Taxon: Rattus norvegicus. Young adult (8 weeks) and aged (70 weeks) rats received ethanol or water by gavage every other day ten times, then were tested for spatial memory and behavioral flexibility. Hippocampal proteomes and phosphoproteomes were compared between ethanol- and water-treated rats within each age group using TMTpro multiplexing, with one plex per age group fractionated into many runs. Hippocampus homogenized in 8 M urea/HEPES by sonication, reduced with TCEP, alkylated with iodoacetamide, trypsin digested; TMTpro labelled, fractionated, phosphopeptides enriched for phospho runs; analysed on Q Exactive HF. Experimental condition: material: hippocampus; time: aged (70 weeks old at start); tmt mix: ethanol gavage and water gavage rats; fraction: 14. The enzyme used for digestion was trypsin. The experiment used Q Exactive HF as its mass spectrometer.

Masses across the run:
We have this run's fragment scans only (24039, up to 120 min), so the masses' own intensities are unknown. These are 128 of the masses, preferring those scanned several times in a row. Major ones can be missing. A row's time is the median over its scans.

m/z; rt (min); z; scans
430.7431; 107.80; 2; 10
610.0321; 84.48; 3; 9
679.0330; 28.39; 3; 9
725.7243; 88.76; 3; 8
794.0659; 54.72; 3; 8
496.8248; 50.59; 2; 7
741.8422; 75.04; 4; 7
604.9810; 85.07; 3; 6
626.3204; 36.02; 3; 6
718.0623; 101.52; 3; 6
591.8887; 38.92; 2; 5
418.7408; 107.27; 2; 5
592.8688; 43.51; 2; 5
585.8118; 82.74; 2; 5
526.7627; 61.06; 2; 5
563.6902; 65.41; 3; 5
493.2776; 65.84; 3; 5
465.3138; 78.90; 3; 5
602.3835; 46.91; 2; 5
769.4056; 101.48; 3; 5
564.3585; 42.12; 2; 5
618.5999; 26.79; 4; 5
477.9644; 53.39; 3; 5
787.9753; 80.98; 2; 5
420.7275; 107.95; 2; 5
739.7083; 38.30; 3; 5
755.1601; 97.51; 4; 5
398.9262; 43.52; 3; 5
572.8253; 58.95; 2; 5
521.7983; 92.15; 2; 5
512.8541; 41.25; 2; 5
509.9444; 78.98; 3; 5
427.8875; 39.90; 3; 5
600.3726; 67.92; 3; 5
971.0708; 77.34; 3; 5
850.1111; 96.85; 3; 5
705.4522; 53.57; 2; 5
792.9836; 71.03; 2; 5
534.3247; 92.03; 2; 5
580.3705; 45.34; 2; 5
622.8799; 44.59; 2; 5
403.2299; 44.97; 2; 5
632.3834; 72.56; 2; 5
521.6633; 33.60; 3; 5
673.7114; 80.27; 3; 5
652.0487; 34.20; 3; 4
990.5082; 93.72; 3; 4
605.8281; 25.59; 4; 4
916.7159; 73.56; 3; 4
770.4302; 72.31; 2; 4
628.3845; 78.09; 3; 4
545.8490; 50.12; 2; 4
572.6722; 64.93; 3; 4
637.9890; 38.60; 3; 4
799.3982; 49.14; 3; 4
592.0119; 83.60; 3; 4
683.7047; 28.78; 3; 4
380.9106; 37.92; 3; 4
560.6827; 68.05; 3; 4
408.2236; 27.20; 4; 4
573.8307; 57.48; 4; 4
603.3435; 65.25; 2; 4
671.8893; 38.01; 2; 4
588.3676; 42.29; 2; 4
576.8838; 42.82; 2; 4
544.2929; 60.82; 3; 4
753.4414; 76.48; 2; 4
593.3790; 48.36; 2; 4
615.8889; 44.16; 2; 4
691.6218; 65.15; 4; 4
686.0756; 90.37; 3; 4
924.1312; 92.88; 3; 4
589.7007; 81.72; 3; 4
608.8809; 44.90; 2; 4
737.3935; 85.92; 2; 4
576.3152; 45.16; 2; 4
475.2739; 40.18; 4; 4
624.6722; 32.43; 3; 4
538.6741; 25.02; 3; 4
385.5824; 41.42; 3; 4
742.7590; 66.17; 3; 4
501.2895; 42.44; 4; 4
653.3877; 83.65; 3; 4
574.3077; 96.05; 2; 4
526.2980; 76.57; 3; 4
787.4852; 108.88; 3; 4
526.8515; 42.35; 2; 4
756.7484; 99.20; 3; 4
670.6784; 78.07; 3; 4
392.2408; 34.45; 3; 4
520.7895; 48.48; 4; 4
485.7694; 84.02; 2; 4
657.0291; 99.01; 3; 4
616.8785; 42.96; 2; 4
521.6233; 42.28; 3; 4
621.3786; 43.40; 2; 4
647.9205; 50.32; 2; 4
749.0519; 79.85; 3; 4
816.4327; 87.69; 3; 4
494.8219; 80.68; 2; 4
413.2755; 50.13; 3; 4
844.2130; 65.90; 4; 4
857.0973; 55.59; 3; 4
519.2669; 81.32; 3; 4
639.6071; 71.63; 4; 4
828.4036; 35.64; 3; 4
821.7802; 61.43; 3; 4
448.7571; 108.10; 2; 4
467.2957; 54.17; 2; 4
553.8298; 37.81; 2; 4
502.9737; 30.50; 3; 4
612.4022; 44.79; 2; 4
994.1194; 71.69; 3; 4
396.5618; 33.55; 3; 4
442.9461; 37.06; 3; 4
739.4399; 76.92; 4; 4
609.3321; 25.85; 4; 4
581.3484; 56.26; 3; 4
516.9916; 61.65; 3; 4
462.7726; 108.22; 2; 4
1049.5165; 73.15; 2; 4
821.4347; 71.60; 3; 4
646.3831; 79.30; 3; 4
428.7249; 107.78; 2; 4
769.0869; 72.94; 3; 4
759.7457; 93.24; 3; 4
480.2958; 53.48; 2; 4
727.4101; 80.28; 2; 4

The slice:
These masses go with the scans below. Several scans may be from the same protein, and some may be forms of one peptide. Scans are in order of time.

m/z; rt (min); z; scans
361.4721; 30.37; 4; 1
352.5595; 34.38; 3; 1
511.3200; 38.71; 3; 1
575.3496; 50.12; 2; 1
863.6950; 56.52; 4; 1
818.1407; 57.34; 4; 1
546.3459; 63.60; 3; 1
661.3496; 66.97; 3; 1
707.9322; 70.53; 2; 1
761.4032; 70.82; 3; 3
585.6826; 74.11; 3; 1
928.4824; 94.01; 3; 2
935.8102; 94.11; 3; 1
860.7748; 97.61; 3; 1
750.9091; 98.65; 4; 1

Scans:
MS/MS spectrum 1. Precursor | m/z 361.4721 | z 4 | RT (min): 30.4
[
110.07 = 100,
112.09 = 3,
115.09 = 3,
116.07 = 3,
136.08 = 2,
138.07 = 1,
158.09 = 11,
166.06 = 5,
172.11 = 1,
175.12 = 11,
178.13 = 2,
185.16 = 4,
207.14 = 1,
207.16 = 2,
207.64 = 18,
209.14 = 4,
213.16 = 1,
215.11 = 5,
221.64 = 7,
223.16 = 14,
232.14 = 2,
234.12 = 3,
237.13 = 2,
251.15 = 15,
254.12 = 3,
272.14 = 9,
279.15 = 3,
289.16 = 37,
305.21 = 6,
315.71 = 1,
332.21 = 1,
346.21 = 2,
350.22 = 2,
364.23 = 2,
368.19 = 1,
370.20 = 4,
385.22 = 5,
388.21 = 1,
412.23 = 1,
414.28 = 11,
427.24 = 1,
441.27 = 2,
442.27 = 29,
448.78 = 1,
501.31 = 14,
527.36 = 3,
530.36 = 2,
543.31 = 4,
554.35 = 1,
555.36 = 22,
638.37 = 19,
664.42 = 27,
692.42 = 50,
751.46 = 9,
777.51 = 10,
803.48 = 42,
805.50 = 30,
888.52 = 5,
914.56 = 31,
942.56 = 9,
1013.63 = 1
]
Likeliest peptide: [TMTpro]-HIHLHVLGGR (0.50); alternatively [TMTpro]-HLHIHVLGGR (0.50)
From: Adenosine 5'-monophosphoramidase HINT1 (Hint1, P62959)
Assigned peaks for the leading candidate: 175.12 is y1, 232.14 is y2, 289.16 is y3, 501.31 is y5, 638.37 is y6, 751.46 is y7, 888.52 is y8, 442.27 is b1, 221.64 is b1²⁺, 555.36 is b2, 692.42 is b3, 805.50 is b4, 942.56 is b5, 158.09 is y1-NH3, 215.11 is y2-NH3, 272.14 is y3-NH3, 385.22 is y4-NH3, 414.28 is a1, 527.36 is a2, 664.42 is a3, 777.51 is a4, 914.56 is a5, 185.16 is internal VL-CO, 209.14 is internal HV-CO, 213.16 is internal VL, 223.16 is internal IH-CO, 237.13 is internal HV, 251.15 is internal IH, 350.22 is internal LHV, 364.23 is internal IHL, 388.21 is internal HLH, 110.07 is immonium H, 112.09 is immonium R-NH3, 305.21 is cleaved tag

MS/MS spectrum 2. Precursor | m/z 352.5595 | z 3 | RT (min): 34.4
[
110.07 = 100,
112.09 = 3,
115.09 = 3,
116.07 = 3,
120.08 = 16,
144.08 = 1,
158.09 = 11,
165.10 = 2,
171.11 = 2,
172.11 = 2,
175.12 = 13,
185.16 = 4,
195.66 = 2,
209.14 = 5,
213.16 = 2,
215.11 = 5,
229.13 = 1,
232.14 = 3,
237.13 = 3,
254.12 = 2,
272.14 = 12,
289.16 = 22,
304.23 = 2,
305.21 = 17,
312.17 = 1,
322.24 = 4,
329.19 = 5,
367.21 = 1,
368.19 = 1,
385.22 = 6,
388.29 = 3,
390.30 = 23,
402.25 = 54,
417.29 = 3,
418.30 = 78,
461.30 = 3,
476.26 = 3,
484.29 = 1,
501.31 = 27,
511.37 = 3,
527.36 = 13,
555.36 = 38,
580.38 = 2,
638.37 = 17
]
Likeliest peptide: [TMTpro]-LHVLGGR (0.50); alternatively [TMTpro]-IHVLGGR (0.50)
From: Adenosine 5'-monophosphoramidase HINT1 (Hint1, P62959)
Assigned peaks for the leading candidate: 175.12 is y1, 232.14 is y2, 289.16 is y3, 402.25 is y4, 501.31 is y5, 638.37 is y6, 418.30 is b1, 555.36 is b2, 158.09 is y1-NH3, 215.11 is y2-NH3, 272.14 is y3-NH3, 385.22 is y4-NH3, 484.29 is y5-NH3, 390.30 is a1, 527.36 is a2, 171.11 is internal LG, 185.16 is internal VL-CO, 209.14 is internal HV-CO, 213.16 is internal VL, 237.13 is internal HV, 110.07 is immonium H, 112.09 is immonium R-NH3, 305.21 is cleaved tag

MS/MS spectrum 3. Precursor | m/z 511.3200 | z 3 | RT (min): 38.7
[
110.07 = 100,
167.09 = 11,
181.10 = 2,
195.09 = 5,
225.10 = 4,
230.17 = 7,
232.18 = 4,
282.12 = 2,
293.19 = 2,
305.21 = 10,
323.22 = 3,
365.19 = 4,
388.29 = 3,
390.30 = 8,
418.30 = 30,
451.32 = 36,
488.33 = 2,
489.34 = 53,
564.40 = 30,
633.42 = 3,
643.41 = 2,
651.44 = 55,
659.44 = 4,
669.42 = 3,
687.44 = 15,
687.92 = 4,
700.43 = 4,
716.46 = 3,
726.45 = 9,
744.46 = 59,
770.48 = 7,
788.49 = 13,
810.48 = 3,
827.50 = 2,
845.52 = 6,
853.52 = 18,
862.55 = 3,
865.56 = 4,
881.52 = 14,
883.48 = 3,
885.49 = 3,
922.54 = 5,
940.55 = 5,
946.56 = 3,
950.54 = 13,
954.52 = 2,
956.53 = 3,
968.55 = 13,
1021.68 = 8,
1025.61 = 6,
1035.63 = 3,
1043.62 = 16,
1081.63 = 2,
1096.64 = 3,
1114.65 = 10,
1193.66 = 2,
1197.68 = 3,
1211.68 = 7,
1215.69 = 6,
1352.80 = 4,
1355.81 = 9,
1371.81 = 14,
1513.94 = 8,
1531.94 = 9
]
Likeliest peptide: [TMTpro]-IAPTGHSLK[TMTpro] (0.99)
From: Septin-11 (Septin11, B3GNI6)
Assigned peaks: 451.32 is y1, 564.40 is y2, 651.44 is y3, 788.49 is y4, 845.52 is y5, 946.56 is y6, 1043.62 is y7, 1114.65 is y8, 418.30 is b1, 489.34 is b2, 687.44 is b4, 744.46 is b5, 881.52 is b6, 968.55 is b7, 1081.63 is b8, 633.42 is y3-H2O, 770.48 is y4-H2O, 827.50 is y5-H2O, 1025.61 is y7-H2O, 1096.64 is y8-H2O, 669.42 is b4-H2O, 726.45 is b5-H2O, 950.54 is b7-H2O, 390.30 is a1, 659.44 is a4, 716.46 is a5, 853.52 is a6, 940.55 is a7, 1531.94 is p, 167.09 is internal GH-CO, 195.09 is internal GH, 225.10 is internal HS, 282.12 is internal GHS, 110.07 is immonium H, 305.21 is cleaved tag

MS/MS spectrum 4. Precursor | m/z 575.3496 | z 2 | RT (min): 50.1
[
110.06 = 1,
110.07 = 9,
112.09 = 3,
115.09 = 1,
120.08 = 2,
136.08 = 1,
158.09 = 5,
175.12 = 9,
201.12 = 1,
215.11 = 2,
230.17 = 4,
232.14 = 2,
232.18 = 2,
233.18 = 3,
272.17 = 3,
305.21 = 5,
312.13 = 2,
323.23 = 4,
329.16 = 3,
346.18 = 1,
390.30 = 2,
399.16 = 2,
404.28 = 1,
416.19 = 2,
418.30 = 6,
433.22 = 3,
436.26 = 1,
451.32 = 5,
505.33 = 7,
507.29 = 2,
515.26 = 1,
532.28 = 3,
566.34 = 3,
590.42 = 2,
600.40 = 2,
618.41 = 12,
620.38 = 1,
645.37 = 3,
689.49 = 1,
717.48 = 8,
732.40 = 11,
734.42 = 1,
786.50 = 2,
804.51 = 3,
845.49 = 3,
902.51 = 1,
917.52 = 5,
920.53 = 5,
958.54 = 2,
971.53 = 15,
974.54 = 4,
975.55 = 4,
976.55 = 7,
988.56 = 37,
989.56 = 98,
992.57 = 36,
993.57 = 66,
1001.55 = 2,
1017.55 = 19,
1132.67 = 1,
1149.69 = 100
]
Likeliest peptide: [TMTpro]-LSLVSNGR (0.99)
From: NMDA receptor synaptonuclear signaling and neuronal migration factor (Nsmf, Q9EPI6)
Assigned peaks: 175.12 is y1, 232.14 is y2, 346.18 is y3, 433.22 is y4, 532.28 is y5, 645.37 is y6, 732.40 is y7, 418.30 is b1, 505.33 is b2, 618.41 is b3, 717.48 is b4, 804.51 is b5, 158.09 is y1-NH3, 215.11 is y2-NH3, 329.16 is y3-NH3, 416.19 is y4-NH3, 515.26 is y5-NH3, 600.40 is b3-H2O, 786.50 is b5-H2O, 390.30 is a1, 590.42 is a3, 689.49 is a4, 566.34 is p-H2O²⁺, 1149.69 is p, 112.09 is immonium R-NH3, 305.21 is cleaved tag

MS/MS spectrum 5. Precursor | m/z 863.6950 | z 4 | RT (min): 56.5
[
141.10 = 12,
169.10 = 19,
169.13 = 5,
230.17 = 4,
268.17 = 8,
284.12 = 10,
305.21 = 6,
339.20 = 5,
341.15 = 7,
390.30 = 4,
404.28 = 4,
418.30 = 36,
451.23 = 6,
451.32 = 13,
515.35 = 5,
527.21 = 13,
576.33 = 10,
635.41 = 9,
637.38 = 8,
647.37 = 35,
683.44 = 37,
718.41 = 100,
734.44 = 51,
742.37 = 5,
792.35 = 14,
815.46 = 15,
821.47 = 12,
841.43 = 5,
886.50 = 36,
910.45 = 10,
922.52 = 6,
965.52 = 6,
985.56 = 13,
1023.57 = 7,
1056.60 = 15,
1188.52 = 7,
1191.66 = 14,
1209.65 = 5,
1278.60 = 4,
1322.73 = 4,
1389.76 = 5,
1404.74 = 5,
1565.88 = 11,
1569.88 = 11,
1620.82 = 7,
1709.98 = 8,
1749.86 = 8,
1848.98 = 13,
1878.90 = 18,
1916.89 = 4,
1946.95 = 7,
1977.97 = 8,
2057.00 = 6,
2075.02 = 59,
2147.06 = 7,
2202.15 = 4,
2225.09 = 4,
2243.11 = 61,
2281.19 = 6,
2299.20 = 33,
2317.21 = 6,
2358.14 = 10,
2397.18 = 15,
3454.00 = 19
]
Likeliest peptide: [TMTpro]-LPPAPADGADPAPVEESEARPDGEGSPSK[TMTpro] (0.99)
From: Breakpoint cluster region protein (Bcr, F1LXF1)
Assigned peaks: 451.32 is y1, 635.41 is y3, 965.52 is y7, 1404.74 is y11, 1620.82 is y13, 1749.86 is y14, 1878.90 is y15, 1977.97 is y16, 2075.02 is y17, 2243.11 is y19, 2358.14 is y20, 418.30 is b1, 515.35 is b2, 683.44 is b4, 1209.65 is b10, 2057.00 is y17-H2O, 2225.09 is y19-H2O, 390.30 is a1, 268.17 is internal APV, 284.12 is internal PAD, 341.15 is internal PADG, 527.21 is internal PADGAD, 305.21 is cleaved tag

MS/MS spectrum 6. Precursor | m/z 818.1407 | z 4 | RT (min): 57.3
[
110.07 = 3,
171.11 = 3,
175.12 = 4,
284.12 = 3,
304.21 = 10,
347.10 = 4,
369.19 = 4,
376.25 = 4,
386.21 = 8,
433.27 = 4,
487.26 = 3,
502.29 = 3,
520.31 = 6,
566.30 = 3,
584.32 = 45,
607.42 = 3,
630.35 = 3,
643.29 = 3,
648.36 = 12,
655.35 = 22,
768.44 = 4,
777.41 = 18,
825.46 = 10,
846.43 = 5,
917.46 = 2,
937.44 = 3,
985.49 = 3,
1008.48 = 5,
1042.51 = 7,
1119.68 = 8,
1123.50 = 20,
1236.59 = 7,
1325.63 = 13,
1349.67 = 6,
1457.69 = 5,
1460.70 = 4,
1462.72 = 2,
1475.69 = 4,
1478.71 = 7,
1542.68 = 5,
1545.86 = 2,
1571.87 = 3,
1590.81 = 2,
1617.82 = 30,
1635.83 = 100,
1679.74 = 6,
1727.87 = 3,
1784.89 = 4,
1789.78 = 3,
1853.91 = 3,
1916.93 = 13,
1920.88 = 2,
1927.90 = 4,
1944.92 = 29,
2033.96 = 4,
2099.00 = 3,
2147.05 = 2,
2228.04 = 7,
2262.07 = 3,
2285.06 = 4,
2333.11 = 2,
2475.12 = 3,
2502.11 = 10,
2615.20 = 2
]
Likeliest peptide: [TMTpro]-AGSQEC[Carbamidomethyl]ADILIQHGC[Carbamidomethyl]PGEGC[Carbamidomethyl]GLAPTPNR (0.99)
From: Arf-GAP with GTPase, ANK repeat and PH domain-containing protein 3 (Agap3, A0A0G2K2D4)
Assigned peaks: 175.12 is y1, 386.21 is y3, 487.26 is y4, 584.32 is y5, 655.35 is y6, 768.44 is y7, 825.46 is y8, 985.49 is y9, 1042.51 is y10, 1325.63 is y13, 1542.68 is y15, 1679.74 is y16, 1920.88 is y18, 2033.96 is y19, 2147.05 is y20, 2262.07 is y21, 2333.11 is y22, 376.25 is b1, 433.27 is b2, 520.31 is b3, 648.36 is b4, 777.41 is b5, 937.44 is b6, 1008.48 is b7, 1123.50 is b8, 1236.59 is b9, 1349.67 is b10, 1590.81 is b12, 1727.87 is b13, 1784.89 is b14, 1944.92 is b15, 2099.00 is b17, 2228.04 is b18, 2285.06 is b19, 2502.11 is b21, 2615.20 is b22, 369.19 is y3-NH3, 566.30 is y5-H2O, 1789.78 is y17-H2O, 2475.12 is y23-H2O, 502.29 is b3-H2O, 630.35 is b4-H2O, 1927.90 is b15-NH3, 1916.93 is a15, 171.11 is internal GL, 284.12 is internal PGE, 347.10 is internal C[Carbamidomethyl]AD, 110.07 is immonium H

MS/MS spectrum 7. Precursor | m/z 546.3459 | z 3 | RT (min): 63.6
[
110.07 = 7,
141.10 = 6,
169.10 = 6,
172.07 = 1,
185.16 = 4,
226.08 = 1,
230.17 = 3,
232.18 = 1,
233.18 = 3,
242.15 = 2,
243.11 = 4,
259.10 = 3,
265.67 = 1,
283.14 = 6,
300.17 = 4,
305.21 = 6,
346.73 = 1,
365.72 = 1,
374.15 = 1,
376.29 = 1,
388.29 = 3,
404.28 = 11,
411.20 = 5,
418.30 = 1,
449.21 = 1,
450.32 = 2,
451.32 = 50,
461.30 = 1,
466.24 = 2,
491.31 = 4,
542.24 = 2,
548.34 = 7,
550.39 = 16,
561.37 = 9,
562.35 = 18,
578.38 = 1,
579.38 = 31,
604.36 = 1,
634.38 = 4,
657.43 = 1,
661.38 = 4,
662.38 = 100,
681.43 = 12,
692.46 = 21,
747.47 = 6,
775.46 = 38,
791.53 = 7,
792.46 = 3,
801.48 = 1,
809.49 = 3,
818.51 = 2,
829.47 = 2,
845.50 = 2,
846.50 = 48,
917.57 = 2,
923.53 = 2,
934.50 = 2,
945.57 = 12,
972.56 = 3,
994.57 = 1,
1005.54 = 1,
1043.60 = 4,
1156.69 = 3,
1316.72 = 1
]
Likeliest peptide: [TMTpro]-VSGNLAVIQK[TMTpro] (0.99)
From: Rho GTPase-activating protein 12 (Arhgap12, A0A8I6AN18)
Assigned peaks: 451.32 is y1, 579.38 is y2, 692.46 is y3, 346.73 is y3²⁺, 791.53 is y4, 404.28 is b1, 491.31 is b2, 548.34 is b3, 662.38 is b4, 775.46 is b5, 846.50 is b6, 945.57 is b7, 561.37 is y2-H2O, 562.35 is y2-NH3, 829.47 is b6-NH3, 376.29 is a1, 634.38 is a4, 747.47 is a5, 818.51 is a6, 917.57 is a7, 172.07 is internal GN, 242.15 is internal IQ, 259.10 is internal SGN, 305.21 is cleaved tag

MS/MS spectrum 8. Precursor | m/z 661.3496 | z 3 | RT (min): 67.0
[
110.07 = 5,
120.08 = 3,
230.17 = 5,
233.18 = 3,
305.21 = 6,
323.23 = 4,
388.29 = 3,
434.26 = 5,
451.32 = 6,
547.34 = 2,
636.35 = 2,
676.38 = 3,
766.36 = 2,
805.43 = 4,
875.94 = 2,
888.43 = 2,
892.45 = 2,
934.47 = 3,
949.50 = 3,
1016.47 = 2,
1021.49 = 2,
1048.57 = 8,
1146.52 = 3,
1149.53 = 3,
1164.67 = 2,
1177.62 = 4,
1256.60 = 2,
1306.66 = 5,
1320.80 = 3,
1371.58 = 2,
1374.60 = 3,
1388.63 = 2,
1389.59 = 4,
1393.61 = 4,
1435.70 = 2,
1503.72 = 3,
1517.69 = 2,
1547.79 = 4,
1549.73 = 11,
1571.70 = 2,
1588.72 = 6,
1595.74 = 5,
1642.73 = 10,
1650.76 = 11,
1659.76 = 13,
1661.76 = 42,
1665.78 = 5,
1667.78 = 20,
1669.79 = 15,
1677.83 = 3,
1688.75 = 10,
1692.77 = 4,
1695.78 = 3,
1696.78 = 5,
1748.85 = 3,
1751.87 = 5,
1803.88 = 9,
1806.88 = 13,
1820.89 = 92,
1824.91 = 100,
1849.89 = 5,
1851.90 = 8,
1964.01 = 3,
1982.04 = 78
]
Likeliest peptide: none found

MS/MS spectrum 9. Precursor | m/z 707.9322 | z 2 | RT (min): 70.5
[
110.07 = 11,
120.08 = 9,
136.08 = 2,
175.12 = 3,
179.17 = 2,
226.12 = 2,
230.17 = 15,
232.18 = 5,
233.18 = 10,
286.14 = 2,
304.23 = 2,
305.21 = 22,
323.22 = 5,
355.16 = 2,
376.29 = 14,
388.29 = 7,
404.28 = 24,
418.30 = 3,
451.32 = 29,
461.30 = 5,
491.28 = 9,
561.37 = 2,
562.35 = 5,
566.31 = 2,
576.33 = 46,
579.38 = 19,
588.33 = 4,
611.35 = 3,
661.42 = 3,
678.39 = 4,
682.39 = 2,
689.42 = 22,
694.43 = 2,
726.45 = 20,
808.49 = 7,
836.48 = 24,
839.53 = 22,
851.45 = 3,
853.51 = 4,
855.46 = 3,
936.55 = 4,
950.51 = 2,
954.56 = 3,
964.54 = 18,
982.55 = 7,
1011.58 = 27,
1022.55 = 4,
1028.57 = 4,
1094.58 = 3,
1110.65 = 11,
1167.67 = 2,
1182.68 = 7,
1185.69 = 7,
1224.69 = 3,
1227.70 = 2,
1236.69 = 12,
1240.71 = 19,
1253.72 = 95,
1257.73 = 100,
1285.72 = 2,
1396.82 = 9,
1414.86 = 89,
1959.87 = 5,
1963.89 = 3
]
Likeliest peptide: [TMTpro]-VGDLFQK[TMTpro] (0.99)
From: Breakpoint cluster region protein (Bcr, F1LXF1)
Assigned peaks: 451.32 is y1, 579.38 is y2, 726.45 is y3, 839.53 is y4, 954.56 is y5, 1011.58 is y6, 404.28 is b1, 461.30 is b2, 576.33 is b3, 689.42 is b4, 836.48 is b5, 964.54 is b6, 561.37 is y2-H2O, 562.35 is y2-NH3, 936.55 is y5-H2O, 376.29 is a1, 661.42 is a4, 808.49 is a5, 1414.86 is p, 286.14 is internal GDL, 120.08 is immonium F, 305.21 is cleaved tag

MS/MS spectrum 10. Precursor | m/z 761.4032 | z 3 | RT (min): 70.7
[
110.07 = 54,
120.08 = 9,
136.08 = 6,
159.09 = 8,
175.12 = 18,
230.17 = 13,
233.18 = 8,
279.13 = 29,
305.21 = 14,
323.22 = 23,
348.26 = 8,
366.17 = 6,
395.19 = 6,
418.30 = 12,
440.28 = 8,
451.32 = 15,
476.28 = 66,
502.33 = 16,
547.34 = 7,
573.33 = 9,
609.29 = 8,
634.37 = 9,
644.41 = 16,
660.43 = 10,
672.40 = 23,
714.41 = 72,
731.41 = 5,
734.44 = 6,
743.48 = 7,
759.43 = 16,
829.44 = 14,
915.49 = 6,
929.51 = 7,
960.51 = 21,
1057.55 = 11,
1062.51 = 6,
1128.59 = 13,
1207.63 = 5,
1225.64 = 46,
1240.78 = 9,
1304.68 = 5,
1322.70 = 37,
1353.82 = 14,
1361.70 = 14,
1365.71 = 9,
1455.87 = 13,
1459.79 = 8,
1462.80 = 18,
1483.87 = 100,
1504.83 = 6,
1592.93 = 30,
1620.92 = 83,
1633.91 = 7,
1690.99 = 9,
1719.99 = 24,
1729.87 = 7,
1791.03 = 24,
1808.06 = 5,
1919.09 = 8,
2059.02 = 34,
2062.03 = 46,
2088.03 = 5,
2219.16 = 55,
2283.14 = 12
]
Likeliest peptide: [TMTpro]-GNPVSSNPPAEVDPDTILR (0.99)
From: Polymerase delta-interacting protein 3 (Poldip3, A6HT84)
Assigned peaks: 175.12 is y1, 502.33 is y4, 714.41 is y6, 829.44 is y7, 1128.59 is y10, 1322.70 is y12, 476.28 is b2, 573.33 is b3, 672.40 is b4, 759.43 is b5, 960.51 is b7, 1057.55 is b8, 1225.64 is b10, 1304.68 is y12-H2O, 1207.63 is b10-H2O, 644.41 is a4, 395.19 is internal PPAE, 609.29 is internal PPAEVD, 305.21 is cleaved tag

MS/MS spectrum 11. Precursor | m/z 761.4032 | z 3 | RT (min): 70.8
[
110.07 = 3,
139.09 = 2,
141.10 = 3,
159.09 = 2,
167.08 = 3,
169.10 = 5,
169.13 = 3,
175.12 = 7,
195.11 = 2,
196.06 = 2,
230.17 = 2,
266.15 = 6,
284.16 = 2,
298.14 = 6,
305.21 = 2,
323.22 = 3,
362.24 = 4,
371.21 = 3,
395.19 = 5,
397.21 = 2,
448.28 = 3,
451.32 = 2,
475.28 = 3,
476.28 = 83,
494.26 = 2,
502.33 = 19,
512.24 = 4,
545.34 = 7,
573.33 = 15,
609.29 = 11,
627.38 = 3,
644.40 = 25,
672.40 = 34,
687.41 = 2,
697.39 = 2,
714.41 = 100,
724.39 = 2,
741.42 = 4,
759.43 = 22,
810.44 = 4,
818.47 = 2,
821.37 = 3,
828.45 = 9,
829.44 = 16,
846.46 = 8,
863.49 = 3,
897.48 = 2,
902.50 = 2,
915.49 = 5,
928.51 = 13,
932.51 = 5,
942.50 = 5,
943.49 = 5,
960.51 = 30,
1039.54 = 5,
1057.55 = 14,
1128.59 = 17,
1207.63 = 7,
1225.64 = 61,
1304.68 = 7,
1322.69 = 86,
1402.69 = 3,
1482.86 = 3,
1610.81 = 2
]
The same precursor as scan 10 and at about the same time. Recurring here: that scan's b8, b10, y1, y4, y6, y7, y10 and y12.
Likeliest peptide: [TMTpro]-GNPVSSNPPAEVDPDTILR (0.99)
From: Polymerase delta-interacting protein 3 (Poldip3, A6HT84)
Assigned peaks: 175.12 is y1, 502.33 is y4, 714.41 is y6, 829.44 is y7, 928.51 is y8, 1128.59 is y10, 1322.69 is y12, 1610.81 is y15, 362.24 is b1, 476.28 is b2, 573.33 is b3, 672.40 is b4, 759.43 is b5, 846.46 is b6, 960.51 is b7, 1057.55 is b8, 1225.64 is b10, 697.39 is y6-NH3, 1304.68 is y12-H2O, 741.42 is b5-H2O, 828.45 is b6-H2O, 942.50 is b7-H2O, 943.49 is b7-NH3, 1039.54 is b8-H2O, 1207.63 is b10-H2O, 448.28 is a2, 545.34 is a3, 644.40 is a4, 818.47 is a6, 932.51 is a7, 141.10 is internal PA-CO, 169.10 is internal PA, 195.11 is internal PP, 266.15 is internal PPA, 284.16 is internal PVS, 298.14 is internal PAE, 395.19 is internal PPAE, 397.21 is internal PAEV, 494.26 is internal PPAEV, 512.24 is internal PAEVD, 609.29 is internal PPAEVD, 305.21 is cleaved tag

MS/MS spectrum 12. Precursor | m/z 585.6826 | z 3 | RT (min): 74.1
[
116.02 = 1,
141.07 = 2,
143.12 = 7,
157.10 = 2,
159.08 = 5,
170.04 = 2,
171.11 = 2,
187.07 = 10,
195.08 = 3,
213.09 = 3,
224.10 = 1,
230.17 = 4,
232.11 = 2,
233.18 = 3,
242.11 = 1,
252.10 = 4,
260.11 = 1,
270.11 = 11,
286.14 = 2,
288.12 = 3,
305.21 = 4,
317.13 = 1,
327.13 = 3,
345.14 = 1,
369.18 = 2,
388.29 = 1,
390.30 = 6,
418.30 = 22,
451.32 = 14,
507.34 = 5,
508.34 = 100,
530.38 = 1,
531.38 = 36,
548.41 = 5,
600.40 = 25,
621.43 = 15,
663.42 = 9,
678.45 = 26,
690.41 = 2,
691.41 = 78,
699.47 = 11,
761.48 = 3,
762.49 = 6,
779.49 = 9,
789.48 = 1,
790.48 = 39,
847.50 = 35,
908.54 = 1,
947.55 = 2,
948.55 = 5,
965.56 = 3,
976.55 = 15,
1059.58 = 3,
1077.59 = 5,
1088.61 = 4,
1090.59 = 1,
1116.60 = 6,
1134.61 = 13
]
Likeliest peptide: [TMTpro]-ILC[Carbamidomethyl]VGETGIGK[TMTpro] (0.50); alternatively [TMTpro]-ILC[Carbamidomethyl]VGETGLGK[TMTpro] (0.50)
From: Septin-11 (Septin11, B3GNI6) (or a close relative)
Assigned peaks for the leading candidate: 451.32 is y1, 508.34 is y2, 621.43 is y3, 678.45 is y4, 779.49 is y5, 908.54 is y6, 965.56 is y7, 418.30 is b1, 531.38 is b2, 691.41 is b3, 790.48 is b4, 847.50 is b5, 976.55 is b6, 1077.59 is b7, 1134.61 is b8, 761.48 is y5-H2O, 947.55 is y7-H2O, 1059.58 is b7-H2O, 1116.60 is b8-H2O, 390.30 is a1, 663.42 is a3, 762.49 is a4, 948.55 is a6, 141.07 is internal TG-H2O, 143.12 is internal GI-CO, 157.10 is internal VG, 159.08 is internal TG, 171.11 is internal GI, 187.07 is internal GE, 232.11 is internal C[Carbamidomethyl]V-CO, 260.11 is internal C[Carbamidomethyl]V, 270.11 is internal GET-H2O, 286.14 is internal VGE, 288.12 is internal GET, 317.13 is internal C[Carbamidomethyl]VG, 345.14 is internal GETG, 305.21 is cleaved tag

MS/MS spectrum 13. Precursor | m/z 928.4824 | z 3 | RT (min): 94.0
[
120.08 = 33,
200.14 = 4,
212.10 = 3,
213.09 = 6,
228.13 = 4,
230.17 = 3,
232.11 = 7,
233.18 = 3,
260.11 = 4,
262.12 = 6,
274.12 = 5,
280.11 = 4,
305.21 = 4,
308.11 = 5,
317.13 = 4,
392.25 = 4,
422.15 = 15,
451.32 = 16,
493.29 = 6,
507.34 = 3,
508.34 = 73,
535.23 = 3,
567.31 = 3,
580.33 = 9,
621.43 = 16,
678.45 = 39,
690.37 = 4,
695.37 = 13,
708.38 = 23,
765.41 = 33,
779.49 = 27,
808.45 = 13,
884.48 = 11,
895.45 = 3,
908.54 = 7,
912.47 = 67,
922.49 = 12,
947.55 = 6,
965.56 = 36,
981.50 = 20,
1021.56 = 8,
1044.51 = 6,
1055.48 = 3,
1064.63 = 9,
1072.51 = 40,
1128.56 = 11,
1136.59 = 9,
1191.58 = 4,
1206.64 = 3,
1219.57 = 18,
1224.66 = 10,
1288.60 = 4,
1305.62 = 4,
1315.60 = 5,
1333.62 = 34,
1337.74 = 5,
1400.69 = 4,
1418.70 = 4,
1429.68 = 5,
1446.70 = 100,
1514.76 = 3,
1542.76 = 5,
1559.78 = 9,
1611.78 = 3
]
Likeliest peptide: [TMTpro]-STSQGFC[Carbamidomethyl]FNILC[Carbamidomethyl]VGETGIGK[TMTpro] (0.99)
From: Septin-11 (Septin11, B3GNI6)
Assigned peaks: 451.32 is y1, 508.34 is y2, 621.43 is y3, 678.45 is y4, 779.49 is y5, 908.54 is y6, 965.56 is y7, 1064.63 is y8, 1224.66 is y9, 1337.74 is y10, 392.25 is b1, 493.29 is b2, 580.33 is b3, 708.38 is b4, 765.41 is b5, 912.47 is b6, 1072.51 is b7, 1219.57 is b8, 1333.62 is b9, 1446.70 is b10, 1559.78 is b11, 947.55 is y7-H2O, 1206.64 is y9-H2O, 690.37 is b4-H2O, 895.45 is b6-NH3, 1055.48 is b7-NH3, 1315.60 is b9-H2O, 1429.68 is b10-NH3, 1542.76 is b11-NH3, 884.48 is a6, 1044.51 is a7, 1191.58 is a8, 1305.62 is a9, 1418.70 is a10, 200.14 is internal NI-CO, 228.13 is internal NI, 232.11 is internal C[Carbamidomethyl]V-CO, 260.11 is internal C[Carbamidomethyl]V, 262.12 is internal FN, 274.12 is internal LC[Carbamidomethyl], 280.11 is internal FC[Carbamidomethyl]-CO, 308.11 is internal FC[Carbamidomethyl], 317.13 is internal C[Carbamidomethyl]VG, 422.15 is internal C[Carbamidomethyl]FN, 535.23 is internal C[Carbamidomethyl]FNI, 120.08 is immonium F, 305.21 is cleaved tag

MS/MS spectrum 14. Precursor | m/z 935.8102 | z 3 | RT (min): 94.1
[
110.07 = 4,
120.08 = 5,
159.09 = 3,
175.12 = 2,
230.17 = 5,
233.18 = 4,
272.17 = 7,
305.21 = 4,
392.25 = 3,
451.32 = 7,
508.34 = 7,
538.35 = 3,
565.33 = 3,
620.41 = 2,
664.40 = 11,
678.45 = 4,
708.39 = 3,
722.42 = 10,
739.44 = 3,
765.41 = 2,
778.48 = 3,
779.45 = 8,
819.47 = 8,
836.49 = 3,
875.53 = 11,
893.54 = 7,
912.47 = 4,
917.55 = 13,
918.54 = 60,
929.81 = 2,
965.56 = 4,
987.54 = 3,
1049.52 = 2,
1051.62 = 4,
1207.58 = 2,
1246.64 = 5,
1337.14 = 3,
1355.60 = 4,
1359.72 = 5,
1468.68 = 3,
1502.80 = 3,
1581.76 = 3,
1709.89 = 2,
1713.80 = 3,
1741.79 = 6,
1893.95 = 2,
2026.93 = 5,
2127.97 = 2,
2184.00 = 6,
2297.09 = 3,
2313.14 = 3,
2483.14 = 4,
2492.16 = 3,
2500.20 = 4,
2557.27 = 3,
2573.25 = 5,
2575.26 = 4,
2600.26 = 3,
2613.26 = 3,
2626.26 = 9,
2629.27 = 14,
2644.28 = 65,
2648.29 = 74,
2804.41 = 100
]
Likeliest peptide: unidentified

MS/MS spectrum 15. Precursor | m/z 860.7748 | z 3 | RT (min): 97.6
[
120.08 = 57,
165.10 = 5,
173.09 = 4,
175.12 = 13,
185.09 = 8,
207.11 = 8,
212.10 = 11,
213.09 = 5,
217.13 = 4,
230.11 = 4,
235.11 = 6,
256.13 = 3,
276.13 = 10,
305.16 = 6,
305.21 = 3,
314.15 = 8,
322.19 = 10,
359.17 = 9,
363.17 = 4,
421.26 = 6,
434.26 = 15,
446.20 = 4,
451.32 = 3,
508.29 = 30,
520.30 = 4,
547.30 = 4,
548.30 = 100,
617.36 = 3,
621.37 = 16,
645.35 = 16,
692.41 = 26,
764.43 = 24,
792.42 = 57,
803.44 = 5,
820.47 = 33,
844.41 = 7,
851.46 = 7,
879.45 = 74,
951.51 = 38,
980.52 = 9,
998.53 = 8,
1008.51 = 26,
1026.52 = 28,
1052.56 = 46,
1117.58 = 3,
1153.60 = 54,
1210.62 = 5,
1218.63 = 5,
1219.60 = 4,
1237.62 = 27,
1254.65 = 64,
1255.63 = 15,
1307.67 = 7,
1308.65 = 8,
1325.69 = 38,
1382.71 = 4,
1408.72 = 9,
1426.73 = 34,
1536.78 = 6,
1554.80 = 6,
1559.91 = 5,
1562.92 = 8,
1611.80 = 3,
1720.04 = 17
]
Likeliest peptide: [TMTpro]-ENPFSFQTATTTMQAISVFR (0.99)
From: NMDA receptor synaptonuclear signaling and neuronal migration factor (Nsmf, Q9EPI6)
Assigned peaks: 175.12 is y1, 322.19 is y2, 421.26 is y3, 508.29 is y4, 621.37 is y5, 692.41 is y6, 820.47 is y7, 951.51 is y8, 1052.56 is y9, 1153.60 is y10, 1254.65 is y11, 1325.69 is y12, 1426.73 is y13, 1554.80 is y14, 434.26 is b1, 548.30 is b2, 645.35 is b3, 792.42 is b4, 879.45 is b5, 1026.52 is b6, 1255.63 is b8, 305.16 is y2-NH3, 803.44 is y7-NH3, 1307.67 is y12-H2O, 1408.72 is y13-H2O, 1536.78 is y14-H2O, 1008.51 is b6-H2O, 1237.62 is b8-H2O, 1308.65 is b9-H2O, 1611.80 is b12-H2O, 520.30 is a2, 617.36 is a3, 764.43 is a4, 851.46 is a5, 998.53 is a6, 173.09 is internal TA, 207.11 is internal FS-CO, 212.10 is internal NP, 230.11 is internal QT, 235.11 is internal FS, 276.13 is internal FQ, 359.17 is internal NPF, 363.17 is internal SFQ, 446.20 is internal NPFS, 120.08 is immonium F, 305.21 is cleaved tag

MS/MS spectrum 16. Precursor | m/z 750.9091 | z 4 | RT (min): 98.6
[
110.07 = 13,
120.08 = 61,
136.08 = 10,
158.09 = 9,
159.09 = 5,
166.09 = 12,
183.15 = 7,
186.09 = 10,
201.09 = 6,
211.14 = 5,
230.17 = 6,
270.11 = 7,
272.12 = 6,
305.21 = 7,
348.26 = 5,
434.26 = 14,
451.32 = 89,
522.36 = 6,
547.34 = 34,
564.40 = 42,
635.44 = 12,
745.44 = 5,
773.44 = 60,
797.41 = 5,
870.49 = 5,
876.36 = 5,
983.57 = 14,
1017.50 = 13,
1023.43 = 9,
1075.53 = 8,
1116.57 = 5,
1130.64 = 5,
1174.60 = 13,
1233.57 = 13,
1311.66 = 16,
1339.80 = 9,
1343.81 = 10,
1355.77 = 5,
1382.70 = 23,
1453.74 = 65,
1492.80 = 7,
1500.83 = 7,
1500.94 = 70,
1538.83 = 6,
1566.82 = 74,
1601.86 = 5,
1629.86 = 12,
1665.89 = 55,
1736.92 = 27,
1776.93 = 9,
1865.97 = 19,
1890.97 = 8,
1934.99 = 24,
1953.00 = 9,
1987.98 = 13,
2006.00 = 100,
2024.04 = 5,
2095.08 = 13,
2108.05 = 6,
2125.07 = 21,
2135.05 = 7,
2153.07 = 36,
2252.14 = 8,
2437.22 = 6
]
Likeliest peptide: [TMTpro]-ELPEPLFTFNHFNDFVNAIK[TMTpro] (0.99)
From: Rho GTPase-activating protein 12 (Arhgap12, A0A8I6AN18)
Assigned peaks: 451.32 is y1, 564.40 is y2, 635.44 is y3, 434.26 is b1, 547.34 is b2, 773.44 is b4, 870.49 is b5, 983.57 is b6, 1130.64 is b7, 1492.80 is b10, 1629.86 is b11, 1776.93 is b12, 1890.97 is b13, 2006.00 is b14, 2153.07 is b15, 2252.14 is b16, 2437.22 is b18, 1987.98 is b14-H2O, 2135.05 is b15-H2O, 745.44 is a4, 1601.86 is a11, 2125.07 is a15, 158.09 is internal NA-CO, 183.15 is internal LP-CO, 186.09 is internal NA, 211.14 is internal LP, 110.07 is immonium H, 120.08 is immonium F, 305.21 is cleaved tag

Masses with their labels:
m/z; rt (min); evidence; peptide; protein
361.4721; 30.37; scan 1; [TMTpro]-HIHLHVLGGR (I or L uncertain); Hint1
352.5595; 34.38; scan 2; [TMTpro]-LHVLGGR (I or L uncertain); Hint1
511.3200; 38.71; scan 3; [TMTpro]-IAPTGHSLK[TMTpro]; Septin11
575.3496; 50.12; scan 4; [TMTpro]-LSLVSNGR; Nsmf
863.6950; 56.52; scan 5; [TMTpro]-LPPAPADGADPAPVEESEARPDGEGSPSK[TMTpro]; Bcr
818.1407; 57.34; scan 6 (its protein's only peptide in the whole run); [TMTpro]-AGSQEC[Carbamidomethyl]ADILIQHGC[Carbamidomethyl]PGEGC[Carbamidomethyl]GLAPTPNR; Agap3 (rests on one peptide)
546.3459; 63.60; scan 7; [TMTpro]-VSGNLAVIQK[TMTpro]; Arhgap12
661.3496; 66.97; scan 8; unknown; -
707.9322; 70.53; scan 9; [TMTpro]-VGDLFQK[TMTpro]; Bcr
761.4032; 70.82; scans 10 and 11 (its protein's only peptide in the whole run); [TMTpro]-GNPVSSNPPAEVDPDTILR; Poldip3 (rests on one peptide)
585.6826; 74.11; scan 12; [TMTpro]-ILC[Carbamidomethyl]VGETGIGK[TMTpro] (I or L uncertain); Septin11 (or a close relative)
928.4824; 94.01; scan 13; [TMTpro]-STSQGFC[Carbamidomethyl]FNILC[Carbamidomethyl]VGETGIGK[TMTpro]; Septin11
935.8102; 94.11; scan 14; unknown; -
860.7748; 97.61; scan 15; [TMTpro]-ENPFSFQTATTTMQAISVFR; Nsmf
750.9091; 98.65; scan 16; [TMTpro]-ELPEPLFTFNHFNDFVNAIK[TMTpro]; Arhgap12

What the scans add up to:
- Scans 1 and 2: 2 peptides of Adenosine 5'-monophosphoramidase HINT1 (Hint1, P62959). These scans cover residues 110-119 of its 126 residues.
- Scans 3, 12 and 13: 3 peptides of Septin-11 (Septin11, B3GNI6). These scans cover residues 35-54 and 154-162 of its 431 residues. 1 of the peptides could also come from a close relative.
- Scans 4 and 15: 2 peptides of NMDA receptor synaptonuclear signaling and neuronal migration factor (Nsmf, Q9EPI6). These scans cover residues 71-78 and 223-242 of its 532 residues.
- Scans 5 and 9: 2 peptides of Breakpoint cluster region protein (Bcr, F1LXF1). These scans cover residues 97-125 and 576-582 of its 1270 residues.
- Scans 7 and 16: 2 peptides of Rho GTPase-activating protein 12 (Arhgap12, A0A8I6AN18). These scans cover residues 690-699 and 733-752 of its 843 residues.